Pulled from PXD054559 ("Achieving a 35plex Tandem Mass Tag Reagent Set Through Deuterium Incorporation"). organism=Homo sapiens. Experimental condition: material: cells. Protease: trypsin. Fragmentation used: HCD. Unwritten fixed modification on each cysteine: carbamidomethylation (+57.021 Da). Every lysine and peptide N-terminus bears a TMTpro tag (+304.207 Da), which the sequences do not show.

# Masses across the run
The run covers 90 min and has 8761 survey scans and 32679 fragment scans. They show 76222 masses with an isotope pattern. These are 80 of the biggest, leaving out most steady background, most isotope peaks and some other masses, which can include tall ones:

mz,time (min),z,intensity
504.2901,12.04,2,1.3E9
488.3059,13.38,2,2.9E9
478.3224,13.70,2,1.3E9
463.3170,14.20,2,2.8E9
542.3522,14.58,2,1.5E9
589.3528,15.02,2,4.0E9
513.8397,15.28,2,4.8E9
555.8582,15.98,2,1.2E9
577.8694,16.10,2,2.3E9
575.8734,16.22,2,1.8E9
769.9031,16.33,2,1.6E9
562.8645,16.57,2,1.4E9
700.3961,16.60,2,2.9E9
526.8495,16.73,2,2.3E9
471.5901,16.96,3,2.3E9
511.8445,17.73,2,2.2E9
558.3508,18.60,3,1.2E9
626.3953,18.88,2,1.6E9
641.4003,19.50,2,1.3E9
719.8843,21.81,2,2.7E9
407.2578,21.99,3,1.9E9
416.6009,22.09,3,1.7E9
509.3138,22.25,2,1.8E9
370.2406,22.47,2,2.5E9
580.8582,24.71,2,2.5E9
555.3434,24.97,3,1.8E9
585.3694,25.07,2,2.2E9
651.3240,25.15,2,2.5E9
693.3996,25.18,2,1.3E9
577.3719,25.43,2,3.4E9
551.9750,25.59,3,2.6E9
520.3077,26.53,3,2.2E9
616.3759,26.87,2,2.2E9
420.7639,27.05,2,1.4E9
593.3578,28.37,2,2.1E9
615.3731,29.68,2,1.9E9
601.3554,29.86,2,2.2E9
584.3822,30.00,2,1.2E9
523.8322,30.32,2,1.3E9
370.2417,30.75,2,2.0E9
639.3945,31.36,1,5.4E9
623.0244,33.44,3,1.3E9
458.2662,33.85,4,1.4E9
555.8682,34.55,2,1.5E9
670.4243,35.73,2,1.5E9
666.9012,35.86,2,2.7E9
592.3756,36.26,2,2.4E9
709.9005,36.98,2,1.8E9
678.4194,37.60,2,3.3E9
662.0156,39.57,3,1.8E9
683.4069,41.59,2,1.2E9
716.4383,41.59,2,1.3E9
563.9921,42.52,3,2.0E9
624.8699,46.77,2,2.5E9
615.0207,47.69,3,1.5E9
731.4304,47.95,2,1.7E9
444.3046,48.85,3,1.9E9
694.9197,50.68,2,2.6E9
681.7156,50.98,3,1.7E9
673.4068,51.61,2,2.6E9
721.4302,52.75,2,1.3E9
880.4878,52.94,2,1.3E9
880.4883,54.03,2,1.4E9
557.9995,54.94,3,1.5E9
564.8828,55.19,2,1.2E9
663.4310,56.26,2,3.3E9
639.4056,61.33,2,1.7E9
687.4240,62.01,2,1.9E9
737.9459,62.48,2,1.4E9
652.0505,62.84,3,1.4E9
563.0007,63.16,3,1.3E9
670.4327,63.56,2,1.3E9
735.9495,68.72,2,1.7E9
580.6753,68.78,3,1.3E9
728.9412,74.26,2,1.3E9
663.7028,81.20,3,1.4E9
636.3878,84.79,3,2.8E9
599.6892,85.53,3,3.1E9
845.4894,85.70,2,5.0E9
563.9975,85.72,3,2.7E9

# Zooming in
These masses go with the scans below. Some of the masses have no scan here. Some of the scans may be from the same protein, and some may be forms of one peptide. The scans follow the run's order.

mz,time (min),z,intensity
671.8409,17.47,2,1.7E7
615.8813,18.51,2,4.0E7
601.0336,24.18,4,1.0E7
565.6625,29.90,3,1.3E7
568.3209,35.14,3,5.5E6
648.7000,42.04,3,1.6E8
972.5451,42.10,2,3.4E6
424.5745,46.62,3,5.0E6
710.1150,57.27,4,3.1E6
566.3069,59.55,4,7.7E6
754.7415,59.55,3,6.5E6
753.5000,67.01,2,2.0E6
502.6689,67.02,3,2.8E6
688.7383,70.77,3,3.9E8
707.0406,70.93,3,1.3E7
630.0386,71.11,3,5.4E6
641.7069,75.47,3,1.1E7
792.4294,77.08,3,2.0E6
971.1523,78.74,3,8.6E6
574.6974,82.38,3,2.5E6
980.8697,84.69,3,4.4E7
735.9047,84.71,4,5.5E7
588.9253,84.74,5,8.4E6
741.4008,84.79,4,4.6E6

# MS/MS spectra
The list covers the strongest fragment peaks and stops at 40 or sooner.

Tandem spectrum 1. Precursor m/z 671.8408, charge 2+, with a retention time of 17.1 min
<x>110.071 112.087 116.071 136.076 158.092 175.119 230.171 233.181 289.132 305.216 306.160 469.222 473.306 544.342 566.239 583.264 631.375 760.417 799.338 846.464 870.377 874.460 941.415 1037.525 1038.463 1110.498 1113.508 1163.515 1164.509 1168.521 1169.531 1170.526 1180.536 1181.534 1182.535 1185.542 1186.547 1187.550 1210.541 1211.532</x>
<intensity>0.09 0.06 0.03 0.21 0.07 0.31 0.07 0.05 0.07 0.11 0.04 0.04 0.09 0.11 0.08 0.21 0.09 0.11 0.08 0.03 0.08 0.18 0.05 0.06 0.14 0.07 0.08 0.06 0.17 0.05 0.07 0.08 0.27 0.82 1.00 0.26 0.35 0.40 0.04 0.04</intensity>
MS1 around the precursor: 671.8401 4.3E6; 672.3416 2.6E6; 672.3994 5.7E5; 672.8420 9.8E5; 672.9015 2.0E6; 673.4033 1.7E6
Best candidate: PAASENYMR, 0.99
From: General transcription factor IIF subunit 2 (GTF2F2, P13984)
Peak identities:
m/z 175.119: y1
m/z 306.160: y2
m/z 469.222: y3
m/z 583.264: y4
m/z 799.338: y6
m/z 870.377: y7
m/z 941.415: y8
m/z 473.306: b2
m/z 544.342: b3
m/z 631.375: b4
m/z 760.417: b5
m/z 874.460: b6
m/z 1037.525: b7
m/z 158.092: y1-NH3
m/z 289.132: y2-NH3
m/z 566.239: y4-NH3
m/z 846.464: a6
m/z 112.087: imm(R-NH3)
m/z 136.076: imm(Y)
m/z 305.216: intact tag

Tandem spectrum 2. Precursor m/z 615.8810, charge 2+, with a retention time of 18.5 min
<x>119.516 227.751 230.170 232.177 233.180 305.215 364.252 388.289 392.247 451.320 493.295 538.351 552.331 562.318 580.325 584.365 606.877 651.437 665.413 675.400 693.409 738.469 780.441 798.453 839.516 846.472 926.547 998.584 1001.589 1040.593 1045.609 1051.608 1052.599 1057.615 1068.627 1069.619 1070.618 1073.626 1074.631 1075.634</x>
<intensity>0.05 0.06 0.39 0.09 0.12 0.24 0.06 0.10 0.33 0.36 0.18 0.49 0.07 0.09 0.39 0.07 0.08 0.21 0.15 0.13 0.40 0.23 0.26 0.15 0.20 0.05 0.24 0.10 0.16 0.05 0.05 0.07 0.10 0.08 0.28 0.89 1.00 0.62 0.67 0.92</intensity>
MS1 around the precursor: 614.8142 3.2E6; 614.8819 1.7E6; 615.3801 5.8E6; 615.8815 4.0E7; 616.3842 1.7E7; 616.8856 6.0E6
Best candidate: SSTLILHR, 0.25
From: T cell receptor alpha variable 26-2 (TRAV26-2, A0A0B4J265), if the peptide is right
Peak identities:
m/z 538.351: y4
m/z 651.437: y5
m/z 839.516: y7
m/z 392.247: b1
m/z 580.325: b3
m/z 693.409: b4
m/z 562.318: b3-H2O
m/z 675.400: b4-H2O
m/z 364.252: a1
m/z 552.331: a3
m/z 606.877: p-H2O 2+
m/z 305.215: intact tag

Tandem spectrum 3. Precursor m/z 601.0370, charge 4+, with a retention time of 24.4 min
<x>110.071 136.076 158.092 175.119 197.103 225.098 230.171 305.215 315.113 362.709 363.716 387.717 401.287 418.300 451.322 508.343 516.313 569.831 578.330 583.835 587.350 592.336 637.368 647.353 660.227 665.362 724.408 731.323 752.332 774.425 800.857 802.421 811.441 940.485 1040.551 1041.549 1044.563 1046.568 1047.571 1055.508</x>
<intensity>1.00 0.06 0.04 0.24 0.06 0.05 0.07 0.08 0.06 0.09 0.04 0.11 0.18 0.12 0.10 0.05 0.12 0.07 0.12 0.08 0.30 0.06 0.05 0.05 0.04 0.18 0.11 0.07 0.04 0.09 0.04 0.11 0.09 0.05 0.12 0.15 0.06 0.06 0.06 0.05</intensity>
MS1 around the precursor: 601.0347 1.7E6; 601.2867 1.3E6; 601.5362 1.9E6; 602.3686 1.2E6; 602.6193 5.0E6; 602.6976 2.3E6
Best candidate: LCSHPGCTEDESHADLLR, 0.99
From: Ankyrin repeat and SOCS box protein 6 (ASB6, Q9NWX5)
Peak identities:
m/z 175.119: y1
m/z 401.287: y3
m/z 516.313: y4
m/z 587.350: y5
m/z 724.408: y6
m/z 362.709: y6 2+
m/z 811.441: y7
m/z 940.485: y8
m/z 1055.508: y9
m/z 418.300: b1
m/z 578.330: b2
m/z 665.362: b3
m/z 802.421: b4
m/z 731.323: b10 2+
m/z 158.092: y1-NH3
m/z 647.353: b3-H2O
m/z 637.368: a3
m/z 774.425: a4
m/z 197.103: internal SH-CO
m/z 225.098: internal SH
m/z 315.113: internal PGC
m/z 660.227: internal PGCTED
m/z 110.071: imm(H)
m/z 305.215: intact tag

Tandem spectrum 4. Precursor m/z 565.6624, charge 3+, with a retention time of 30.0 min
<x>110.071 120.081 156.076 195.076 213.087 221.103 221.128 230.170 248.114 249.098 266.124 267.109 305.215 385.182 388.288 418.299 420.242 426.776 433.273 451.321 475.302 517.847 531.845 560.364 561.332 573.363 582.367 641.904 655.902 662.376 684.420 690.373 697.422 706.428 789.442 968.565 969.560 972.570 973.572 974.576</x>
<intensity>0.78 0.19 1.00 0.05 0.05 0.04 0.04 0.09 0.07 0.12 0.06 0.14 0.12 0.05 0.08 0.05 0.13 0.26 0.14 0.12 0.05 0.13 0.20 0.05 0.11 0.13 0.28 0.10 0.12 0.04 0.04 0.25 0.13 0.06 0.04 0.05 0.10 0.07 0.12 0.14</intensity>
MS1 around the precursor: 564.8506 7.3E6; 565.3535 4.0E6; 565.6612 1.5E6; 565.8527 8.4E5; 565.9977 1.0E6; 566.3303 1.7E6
Best candidate: DKPITFTQH, 0.99
From: Sentrin-specific protease 2 (SENP2, Q9HC62)
Peak identities:
m/z 156.076: y1
m/z 385.182: y3
m/z 420.242: b1
m/z 426.776: b2 2+
m/z 475.302: b3 2+
m/z 531.845: b4 2+
m/z 582.367: b5 2+
m/z 655.902: b6 2+
m/z 706.428: b7 2+
m/z 266.124: y2-H2O
m/z 267.109: y2-NH3
m/z 573.363: b5-H2O 2+
m/z 697.422: b7-H2O 2+
m/z 110.071: imm(H)
m/z 120.081: imm(F)
m/z 305.215: intact tag

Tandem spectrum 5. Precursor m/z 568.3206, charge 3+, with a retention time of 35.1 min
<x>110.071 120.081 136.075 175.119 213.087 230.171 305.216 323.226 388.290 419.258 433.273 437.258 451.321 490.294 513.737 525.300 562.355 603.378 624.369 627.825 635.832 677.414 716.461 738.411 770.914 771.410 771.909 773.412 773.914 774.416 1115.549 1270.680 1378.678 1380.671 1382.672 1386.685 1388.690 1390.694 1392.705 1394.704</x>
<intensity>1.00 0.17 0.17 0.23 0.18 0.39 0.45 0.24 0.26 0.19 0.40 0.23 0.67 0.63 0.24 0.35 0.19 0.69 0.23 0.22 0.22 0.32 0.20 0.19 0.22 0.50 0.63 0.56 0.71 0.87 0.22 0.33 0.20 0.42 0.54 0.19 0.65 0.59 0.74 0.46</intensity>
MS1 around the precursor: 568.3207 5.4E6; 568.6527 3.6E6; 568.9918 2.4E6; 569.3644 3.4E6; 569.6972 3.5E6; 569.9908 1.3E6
Best candidate: no confident match

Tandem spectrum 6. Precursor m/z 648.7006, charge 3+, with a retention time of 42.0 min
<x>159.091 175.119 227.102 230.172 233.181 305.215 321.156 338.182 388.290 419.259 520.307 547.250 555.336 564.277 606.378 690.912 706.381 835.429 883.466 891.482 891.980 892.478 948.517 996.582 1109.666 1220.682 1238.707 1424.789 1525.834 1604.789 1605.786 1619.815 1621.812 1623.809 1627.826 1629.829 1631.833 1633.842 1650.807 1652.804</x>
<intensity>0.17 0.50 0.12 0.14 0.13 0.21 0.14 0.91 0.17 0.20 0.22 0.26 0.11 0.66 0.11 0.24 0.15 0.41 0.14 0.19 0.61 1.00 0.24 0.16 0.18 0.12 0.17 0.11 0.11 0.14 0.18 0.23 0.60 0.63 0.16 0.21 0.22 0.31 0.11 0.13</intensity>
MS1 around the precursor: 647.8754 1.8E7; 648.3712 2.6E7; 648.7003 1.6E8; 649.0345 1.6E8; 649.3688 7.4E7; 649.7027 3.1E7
Best candidate: NTWELKPEYR, 0.99
From: General transcription factor IIF subunit 2 (GTF2F2, P13984)
Peak identities:
m/z 175.119: y1
m/z 338.182: y2
m/z 564.277: y4
m/z 996.582: y5
m/z 1109.666: y6
m/z 555.336: y6 2+
m/z 1238.707: y7
m/z 1424.789: y8
m/z 1525.834: y9
m/z 419.259: b1
m/z 520.307: b2
m/z 706.381: b3
m/z 835.429: b4
m/z 948.517: b5
m/z 690.912: b6 2+
m/z 321.156: y2-NH3
m/z 547.250: y4-NH3
m/z 227.102: internal PE
m/z 159.091: imm(W)
m/z 305.215: intact tag

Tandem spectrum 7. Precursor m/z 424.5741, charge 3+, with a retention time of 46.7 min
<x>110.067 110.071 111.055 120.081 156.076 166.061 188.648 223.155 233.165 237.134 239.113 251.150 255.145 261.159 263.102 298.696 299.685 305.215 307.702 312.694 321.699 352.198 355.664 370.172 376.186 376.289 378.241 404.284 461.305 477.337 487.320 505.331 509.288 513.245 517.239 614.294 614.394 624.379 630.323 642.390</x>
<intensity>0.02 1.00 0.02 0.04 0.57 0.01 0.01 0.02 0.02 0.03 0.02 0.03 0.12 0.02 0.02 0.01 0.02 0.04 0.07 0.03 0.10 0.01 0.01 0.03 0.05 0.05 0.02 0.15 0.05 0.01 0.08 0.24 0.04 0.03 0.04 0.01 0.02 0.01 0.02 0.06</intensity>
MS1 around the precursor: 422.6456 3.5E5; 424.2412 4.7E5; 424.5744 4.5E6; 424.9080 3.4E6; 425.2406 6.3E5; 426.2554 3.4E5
Best candidate: VTHLFDVH, 0.99
From: Ubiquitin carboxyl-terminal hydrolase 30 (USP30, Q70CQ3)
Peak identities:
m/z 156.076: y1
m/z 255.145: y2
m/z 370.172: y3
m/z 517.239: y4
m/z 630.323: y5
m/z 404.284: b1
m/z 505.331: b2
m/z 642.390: b3
m/z 321.699: b3 2+
m/z 378.241: b4 2+
m/z 509.288: b6 2+
m/z 237.134: y2-H2O
m/z 487.320: b2-H2O
m/z 624.379: b3-H2O
m/z 312.694: b3-H2O 2+
m/z 376.289: a1
m/z 477.337: a2
m/z 614.394: a3
m/z 223.155: internal HL-CO
m/z 233.165: internal LF-CO
m/z 239.113: internal TH
m/z 251.150: internal HL
m/z 261.159: internal LF
m/z 263.102: internal FD
m/z 352.198: internal THL
m/z 376.186: internal LFD
m/z 513.245: internal HLFD
m/z 110.071: imm(H)
m/z 120.081: imm(F)
m/z 305.215: intact tag

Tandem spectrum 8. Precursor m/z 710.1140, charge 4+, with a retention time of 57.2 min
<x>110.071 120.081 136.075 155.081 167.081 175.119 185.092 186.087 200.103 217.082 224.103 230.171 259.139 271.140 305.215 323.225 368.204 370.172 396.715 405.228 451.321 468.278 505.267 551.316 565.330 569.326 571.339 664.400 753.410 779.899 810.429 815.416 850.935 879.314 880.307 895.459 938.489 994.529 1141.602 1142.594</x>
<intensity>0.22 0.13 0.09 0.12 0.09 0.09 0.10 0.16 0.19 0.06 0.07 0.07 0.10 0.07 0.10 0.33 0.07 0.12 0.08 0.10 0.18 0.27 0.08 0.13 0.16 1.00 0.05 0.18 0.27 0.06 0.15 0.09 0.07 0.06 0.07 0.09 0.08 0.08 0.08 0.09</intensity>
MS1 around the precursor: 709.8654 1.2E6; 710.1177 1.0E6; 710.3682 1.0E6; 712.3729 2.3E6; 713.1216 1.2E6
Best candidate: unknown

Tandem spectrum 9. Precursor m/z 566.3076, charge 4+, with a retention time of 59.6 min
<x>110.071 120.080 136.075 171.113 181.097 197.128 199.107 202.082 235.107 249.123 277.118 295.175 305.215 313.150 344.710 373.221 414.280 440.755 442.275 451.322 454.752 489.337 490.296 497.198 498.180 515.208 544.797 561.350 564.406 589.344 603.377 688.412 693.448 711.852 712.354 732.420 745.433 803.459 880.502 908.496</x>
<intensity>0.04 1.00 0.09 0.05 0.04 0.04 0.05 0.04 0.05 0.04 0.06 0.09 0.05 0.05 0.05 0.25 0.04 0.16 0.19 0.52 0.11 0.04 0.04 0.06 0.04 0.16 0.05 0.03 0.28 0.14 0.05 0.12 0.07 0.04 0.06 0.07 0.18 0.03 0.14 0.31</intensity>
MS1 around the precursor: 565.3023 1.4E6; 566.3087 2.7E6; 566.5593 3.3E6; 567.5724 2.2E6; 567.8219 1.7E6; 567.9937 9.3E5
Best candidate: HFVGYPTNSDFELK, 0.99
From: Prostaglandin reductase 1 (PTGR1, Q14914)
Peak identities:
m/z 451.322: y1
m/z 564.406: y2
m/z 693.448: y3
m/z 442.275: b1
m/z 589.344: b2
m/z 295.175: b2 2+
m/z 688.412: b3
m/z 344.710: b3 2+
m/z 745.433: b4
m/z 373.221: b4 2+
m/z 908.496: b5
m/z 454.752: b5 2+
m/z 711.852: b10 2+
m/z 544.797: b7-H2O 2+
m/z 414.280: a1
m/z 561.350: a2
m/z 880.502: a5
m/z 171.113: internal PT-CO
m/z 181.097: internal PT-H2O
m/z 199.107: internal PT
m/z 202.082: internal NS
m/z 249.123: internal FE-CO
m/z 277.118: internal FE
m/z 313.150: internal PTN
m/z 515.208: internal PTNSD
m/z 110.071: imm(H)
m/z 120.080: imm(F)
m/z 136.075: imm(Y)
m/z 305.215: intact tag
m/z 712.354: b10 2+ iso1

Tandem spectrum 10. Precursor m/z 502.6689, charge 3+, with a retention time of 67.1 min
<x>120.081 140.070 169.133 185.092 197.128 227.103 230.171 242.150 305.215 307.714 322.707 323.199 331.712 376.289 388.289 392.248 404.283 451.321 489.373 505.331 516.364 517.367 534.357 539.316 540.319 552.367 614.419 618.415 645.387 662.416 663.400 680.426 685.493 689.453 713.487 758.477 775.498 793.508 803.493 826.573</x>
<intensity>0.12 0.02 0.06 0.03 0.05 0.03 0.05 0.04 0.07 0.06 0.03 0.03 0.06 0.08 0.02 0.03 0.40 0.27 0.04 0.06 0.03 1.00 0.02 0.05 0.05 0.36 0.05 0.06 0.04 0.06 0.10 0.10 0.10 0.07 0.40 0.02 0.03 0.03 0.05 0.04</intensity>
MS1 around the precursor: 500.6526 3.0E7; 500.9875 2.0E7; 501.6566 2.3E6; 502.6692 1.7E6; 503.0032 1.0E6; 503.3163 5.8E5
Best candidate: VIPVLQTK, 0.99
From: S100P-binding protein (S100PBP, Q96BU1)
Peak identities:
m/z 451.321: y1
m/z 552.367: y2
m/z 680.426: y3
m/z 793.508: y4
m/z 404.283: b1
m/z 517.367: b2
m/z 614.419: b3
m/z 713.487: b4
m/z 826.573: b5
m/z 534.357: y2-H2O
m/z 662.416: y3-H2O
m/z 663.400: y3-NH3
m/z 331.712: y3-H2O 2+
m/z 775.498: y4-H2O
m/z 376.289: a1
m/z 489.373: a2
m/z 685.493: a4
m/z 169.133: internal PV-CO
m/z 197.128: internal PV
m/z 242.150: internal LQ
m/z 539.316: internal PVLQT
m/z 305.215: intact tag

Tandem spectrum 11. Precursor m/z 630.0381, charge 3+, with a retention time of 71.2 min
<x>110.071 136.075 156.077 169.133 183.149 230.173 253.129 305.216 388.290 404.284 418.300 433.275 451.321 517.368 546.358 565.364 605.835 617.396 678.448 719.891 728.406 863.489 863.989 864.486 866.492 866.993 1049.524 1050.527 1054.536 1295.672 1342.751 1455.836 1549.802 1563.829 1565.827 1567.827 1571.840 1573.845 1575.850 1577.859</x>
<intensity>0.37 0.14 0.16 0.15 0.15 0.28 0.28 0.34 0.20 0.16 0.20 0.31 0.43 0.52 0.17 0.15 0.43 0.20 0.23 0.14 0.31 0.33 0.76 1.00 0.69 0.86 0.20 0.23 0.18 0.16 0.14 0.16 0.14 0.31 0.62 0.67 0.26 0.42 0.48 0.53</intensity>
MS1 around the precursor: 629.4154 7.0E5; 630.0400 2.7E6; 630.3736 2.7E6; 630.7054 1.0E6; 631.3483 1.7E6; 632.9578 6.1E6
Best candidate: QLALETIDINK with a sodium ion in place of a proton (+21.982 Da); the site is not settled, 0.40
From: Splicing factor 3A subunit 2 (SF3A2, Q15428), if the peptide is right
Peak identities:
m/z 451.321: y1
m/z 565.364: y2
m/z 678.448: y3
m/z 1342.751: y9
m/z 1455.836: y10
m/z 433.275: b1
m/z 546.358: b2
m/z 617.396: b3
m/z 305.216: intact tag

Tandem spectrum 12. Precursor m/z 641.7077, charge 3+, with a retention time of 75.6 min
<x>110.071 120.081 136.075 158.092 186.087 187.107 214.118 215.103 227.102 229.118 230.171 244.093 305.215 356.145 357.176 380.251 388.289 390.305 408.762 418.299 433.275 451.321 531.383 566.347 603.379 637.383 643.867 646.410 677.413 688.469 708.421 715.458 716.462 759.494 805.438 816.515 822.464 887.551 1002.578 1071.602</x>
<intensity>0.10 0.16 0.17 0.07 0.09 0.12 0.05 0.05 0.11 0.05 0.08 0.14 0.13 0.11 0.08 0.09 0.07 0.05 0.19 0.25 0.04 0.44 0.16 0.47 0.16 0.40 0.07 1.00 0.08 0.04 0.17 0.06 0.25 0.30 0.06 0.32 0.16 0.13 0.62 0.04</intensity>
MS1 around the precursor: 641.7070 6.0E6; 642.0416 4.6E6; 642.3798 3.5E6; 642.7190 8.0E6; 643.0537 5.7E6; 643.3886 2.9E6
Best candidate: LLDLGADVNAADK, 0.99
From: Ankyrin repeat and SOCS box protein 6 (ASB6, Q9NWX5)
Peak identities:
m/z 451.321: y1
m/z 566.347: y2
m/z 637.383: y3
m/z 708.421: y4
m/z 822.464: y5
m/z 418.299: b1
m/z 531.383: b2
m/z 646.410: b3
m/z 759.494: b4
m/z 816.515: b5
m/z 887.551: b6
m/z 1002.578: b7
m/z 805.438: y5-NH3
m/z 390.305: a1
m/z 158.092: internal NA-CO
m/z 186.087: internal NA
m/z 187.107: internal DV-CO
m/z 214.118: internal VN
m/z 215.103: internal DV
m/z 229.118: internal LD
m/z 244.093: internal GAD
m/z 357.176: internal DLGA
m/z 305.215: intact tag

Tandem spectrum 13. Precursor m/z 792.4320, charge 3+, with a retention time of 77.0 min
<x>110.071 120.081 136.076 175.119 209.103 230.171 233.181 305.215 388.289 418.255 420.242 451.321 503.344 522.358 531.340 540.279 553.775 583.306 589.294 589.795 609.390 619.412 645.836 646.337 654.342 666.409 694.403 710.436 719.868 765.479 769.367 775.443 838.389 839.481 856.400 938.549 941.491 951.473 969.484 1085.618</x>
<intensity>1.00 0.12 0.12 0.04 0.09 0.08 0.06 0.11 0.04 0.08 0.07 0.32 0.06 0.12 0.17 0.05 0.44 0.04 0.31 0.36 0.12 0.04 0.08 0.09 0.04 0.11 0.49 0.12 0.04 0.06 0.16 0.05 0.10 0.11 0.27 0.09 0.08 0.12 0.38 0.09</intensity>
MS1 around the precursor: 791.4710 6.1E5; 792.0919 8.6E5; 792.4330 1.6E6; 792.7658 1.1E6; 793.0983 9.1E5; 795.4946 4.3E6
Best candidate: DYADSIHAIFVETSAK, 0.99
From: Ras-related protein Rab-22A (RAB22A, Q9UL26)
Peak identities:
m/z 451.321: y1
m/z 522.358: y2
m/z 609.390: y3
m/z 710.436: y4
m/z 839.481: y5
m/z 938.549: y6
m/z 1085.618: y7
m/z 420.242: b1
m/z 583.306: b2
m/z 654.342: b3
m/z 769.367: b4
m/z 856.400: b5
m/z 969.484: b6
m/z 553.775: b7 2+
m/z 589.294: b8 2+
m/z 645.836: b9 2+
m/z 838.389: b5-H2O
m/z 951.473: b6-H2O
m/z 941.491: a6
m/z 209.103: internal HA
m/z 110.071: imm(H)
m/z 120.081: imm(F)
m/z 136.076: imm(Y)
m/z 305.215: intact tag
m/z 589.795: b8 2+ iso1
m/z 646.337: b9 2+ iso1

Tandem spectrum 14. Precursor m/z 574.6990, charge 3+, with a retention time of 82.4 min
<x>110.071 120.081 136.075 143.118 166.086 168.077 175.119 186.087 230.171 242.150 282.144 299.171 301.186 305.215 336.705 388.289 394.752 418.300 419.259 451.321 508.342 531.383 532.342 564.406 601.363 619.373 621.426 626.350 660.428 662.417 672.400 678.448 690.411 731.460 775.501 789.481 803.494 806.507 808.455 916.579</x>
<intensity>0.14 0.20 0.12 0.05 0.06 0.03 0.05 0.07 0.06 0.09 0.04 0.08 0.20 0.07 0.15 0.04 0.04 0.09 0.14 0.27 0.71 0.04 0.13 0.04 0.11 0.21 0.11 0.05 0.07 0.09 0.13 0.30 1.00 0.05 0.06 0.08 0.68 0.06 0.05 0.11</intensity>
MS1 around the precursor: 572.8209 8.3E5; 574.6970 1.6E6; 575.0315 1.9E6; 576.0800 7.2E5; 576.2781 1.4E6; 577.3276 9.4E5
Best candidate: NISAIIQGIGK, 0.99
From: Zinc finger homeobox protein 3 (ZFHX3, Q15911)
Peak identities:
m/z 451.321: y1
m/z 508.342: y2
m/z 621.426: y3
m/z 678.448: y4
m/z 806.507: y5
m/z 419.259: b1
m/z 532.342: b2
m/z 619.373: b3
m/z 690.411: b4
m/z 803.494: b5
m/z 916.579: b6
m/z 789.481: y5-NH3
m/z 601.363: b3-H2O
m/z 672.400: b4-H2O
m/z 662.417: a4
m/z 775.501: a5
m/z 186.087: internal QG
m/z 242.150: internal IQ
m/z 299.171: internal IQG
m/z 305.215: intact tag

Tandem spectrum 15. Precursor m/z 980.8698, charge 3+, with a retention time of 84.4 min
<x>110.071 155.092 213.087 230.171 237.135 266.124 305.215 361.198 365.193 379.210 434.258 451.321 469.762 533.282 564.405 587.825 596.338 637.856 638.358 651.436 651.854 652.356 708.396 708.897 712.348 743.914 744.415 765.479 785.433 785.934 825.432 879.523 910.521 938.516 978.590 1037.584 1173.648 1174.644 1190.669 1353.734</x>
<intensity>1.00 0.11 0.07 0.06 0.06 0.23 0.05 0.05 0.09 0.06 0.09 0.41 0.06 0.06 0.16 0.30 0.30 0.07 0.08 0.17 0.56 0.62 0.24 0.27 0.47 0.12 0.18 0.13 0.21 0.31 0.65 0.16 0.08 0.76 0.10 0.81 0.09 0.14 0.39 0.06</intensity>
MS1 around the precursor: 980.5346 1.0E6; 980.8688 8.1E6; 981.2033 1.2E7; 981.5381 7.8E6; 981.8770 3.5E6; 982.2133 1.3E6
Best candidate: EYDLIVHQLATYPDVNNSIK, 0.99
From: Vacuolar protein sorting-associated protein 26A (VPS26A, O75436)
Peak identities:
m/z 451.321: y1
m/z 564.405: y2
m/z 651.436: y3
m/z 765.479: y4
m/z 879.523: y5
m/z 978.590: y6
m/z 1190.669: y8
m/z 1353.734: y9
m/z 434.258: b1
m/z 712.348: b3
m/z 825.432: b4
m/z 938.516: b5
m/z 1037.584: b6
m/z 1174.644: b7
m/z 587.825: b7 2+
m/z 651.854: b8 2+
m/z 708.396: b9 2+
m/z 743.914: b10 2+
m/z 1173.648: y8-NH3
m/z 785.433: b11-H2O 2+
m/z 910.521: a5
m/z 213.087: internal PD
m/z 237.135: internal VH
m/z 266.124: internal HQ
m/z 365.193: internal VHQ
m/z 379.210: internal HQL
m/z 110.071: imm(H)
m/z 305.215: intact tag
m/z 652.356: b8 2+ iso1
m/z 708.897: b9 2+ iso1
m/z 744.415: b10 2+ iso1
m/z 785.934: b11-H2O 2+ iso1

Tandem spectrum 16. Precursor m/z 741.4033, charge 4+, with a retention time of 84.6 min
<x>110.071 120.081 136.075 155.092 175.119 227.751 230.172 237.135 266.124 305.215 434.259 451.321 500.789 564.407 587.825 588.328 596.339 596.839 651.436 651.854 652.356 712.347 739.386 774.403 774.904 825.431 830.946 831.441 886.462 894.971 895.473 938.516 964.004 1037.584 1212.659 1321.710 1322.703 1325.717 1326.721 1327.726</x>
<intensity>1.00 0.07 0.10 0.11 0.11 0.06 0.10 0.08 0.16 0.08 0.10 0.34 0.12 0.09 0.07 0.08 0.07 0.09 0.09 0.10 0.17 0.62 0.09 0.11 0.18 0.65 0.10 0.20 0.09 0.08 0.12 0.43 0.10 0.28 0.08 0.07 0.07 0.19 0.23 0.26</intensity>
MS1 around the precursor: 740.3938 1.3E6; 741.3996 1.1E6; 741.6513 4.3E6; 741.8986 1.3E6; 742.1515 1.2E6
Against scan 15, the neutral mass is about 22.00 Da heavier. The peaks in common include that scan's b4, b5, b6, b7 2+, b8 2+, y1, y2 and y3. Moved by the same mass: that scan's y8 to 1212.659.
Best candidate: EYDLIVHQLATYPDVNNSIK and a sodium ion in place of a proton (+21.982 Da), position not fixed by the fragments, 0.90
From: Vacuolar protein sorting-associated protein 26A (VPS26A, O75436)
Peak identities:
m/z 451.321: y1
m/z 564.407: y2
m/z 651.436: y3
m/z 1212.659: y8
m/z 774.403: y11 2+
m/z 830.946: y12 2+
m/z 894.971: y13 2+
m/z 434.259: b1
m/z 712.347: b3
m/z 825.431: b4
m/z 938.516: b5
m/z 1037.584: b6
m/z 587.825: b7 2+
m/z 651.854: b8 2+
m/z 886.462: y13-NH3 2+
m/z 237.135: internal VH
m/z 266.124: internal HQ
m/z 110.071: imm(H)
m/z 136.075: imm(Y)
m/z 305.215: intact tag
m/z 588.328: b7 2+ iso1
m/z 774.904: y11 2+ iso1
m/z 895.473: y13 2+ iso1

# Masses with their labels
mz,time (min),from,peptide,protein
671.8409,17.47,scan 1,PAASENYMR,GTF2F2
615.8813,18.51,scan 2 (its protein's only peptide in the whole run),SSTLILHR (only a guess),"TRAV26-2, if the peptide is right (rests on one peptide)"
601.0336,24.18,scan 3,LCSHPGCTEDESHADLLR,ASB6
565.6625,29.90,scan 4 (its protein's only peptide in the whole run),DKPITFTQH,SENP2 (rests on one peptide)
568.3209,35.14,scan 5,unlabelled,-
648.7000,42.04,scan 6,NTWELKPEYR,GTF2F2
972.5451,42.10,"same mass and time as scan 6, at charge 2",NTWELKPEYR,GTF2F2
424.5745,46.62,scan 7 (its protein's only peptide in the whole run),VTHLFDVH,USP30 (rests on one peptide)
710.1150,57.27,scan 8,unlabelled,-
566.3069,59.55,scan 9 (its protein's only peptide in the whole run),HFVGYPTNSDFELK,PTGR1 (rests on one peptide)
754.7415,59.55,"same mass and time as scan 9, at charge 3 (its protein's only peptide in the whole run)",HFVGYPTNSDFELK,PTGR1 (rests on one peptide)
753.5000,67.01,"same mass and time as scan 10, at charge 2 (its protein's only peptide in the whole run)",VIPVLQTK,S100PBP (rests on one peptide)
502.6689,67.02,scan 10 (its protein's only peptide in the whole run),VIPVLQTK,S100PBP (rests on one peptide)
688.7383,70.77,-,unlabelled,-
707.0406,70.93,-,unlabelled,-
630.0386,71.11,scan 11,QLALETIDINK + a sodium ion in place of a proton (+21.982 Da) (site open) (only a guess),"SF3A2, if the peptide is right"
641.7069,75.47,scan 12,LLDLGADVNAADK,ASB6
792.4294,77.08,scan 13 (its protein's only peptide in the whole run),DYADSIHAIFVETSAK,RAB22A (rests on one peptide)
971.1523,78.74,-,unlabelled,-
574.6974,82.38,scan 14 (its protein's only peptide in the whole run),NISAIIQGIGK,ZFHX3 (rests on one peptide)
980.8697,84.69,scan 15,EYDLIVHQLATYPDVNNSIK,VPS26A
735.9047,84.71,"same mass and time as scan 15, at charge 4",EYDLIVHQLATYPDVNNSIK,VPS26A
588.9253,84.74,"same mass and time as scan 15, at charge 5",EYDLIVHQLATYPDVNNSIK,VPS26A
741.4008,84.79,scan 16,"EYDLIVHQLATYPDVNNSIK, carrying a sodium ion in place of a proton (+21.982 Da) at an undetermined site",VPS26A

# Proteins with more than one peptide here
- Scans 1 and 6: 2 peptides of General transcription factor IIF subunit 2 (GTF2F2, P13984). These scans cover residues 118-126 and 231-240 of its 249 residues.
- Scans 3 and 12: 2 peptides of Ankyrin repeat and SOCS box protein 6 (ASB6, Q9NWX5). These scans cover residues 157-169 and 307-324 of its 421 residues.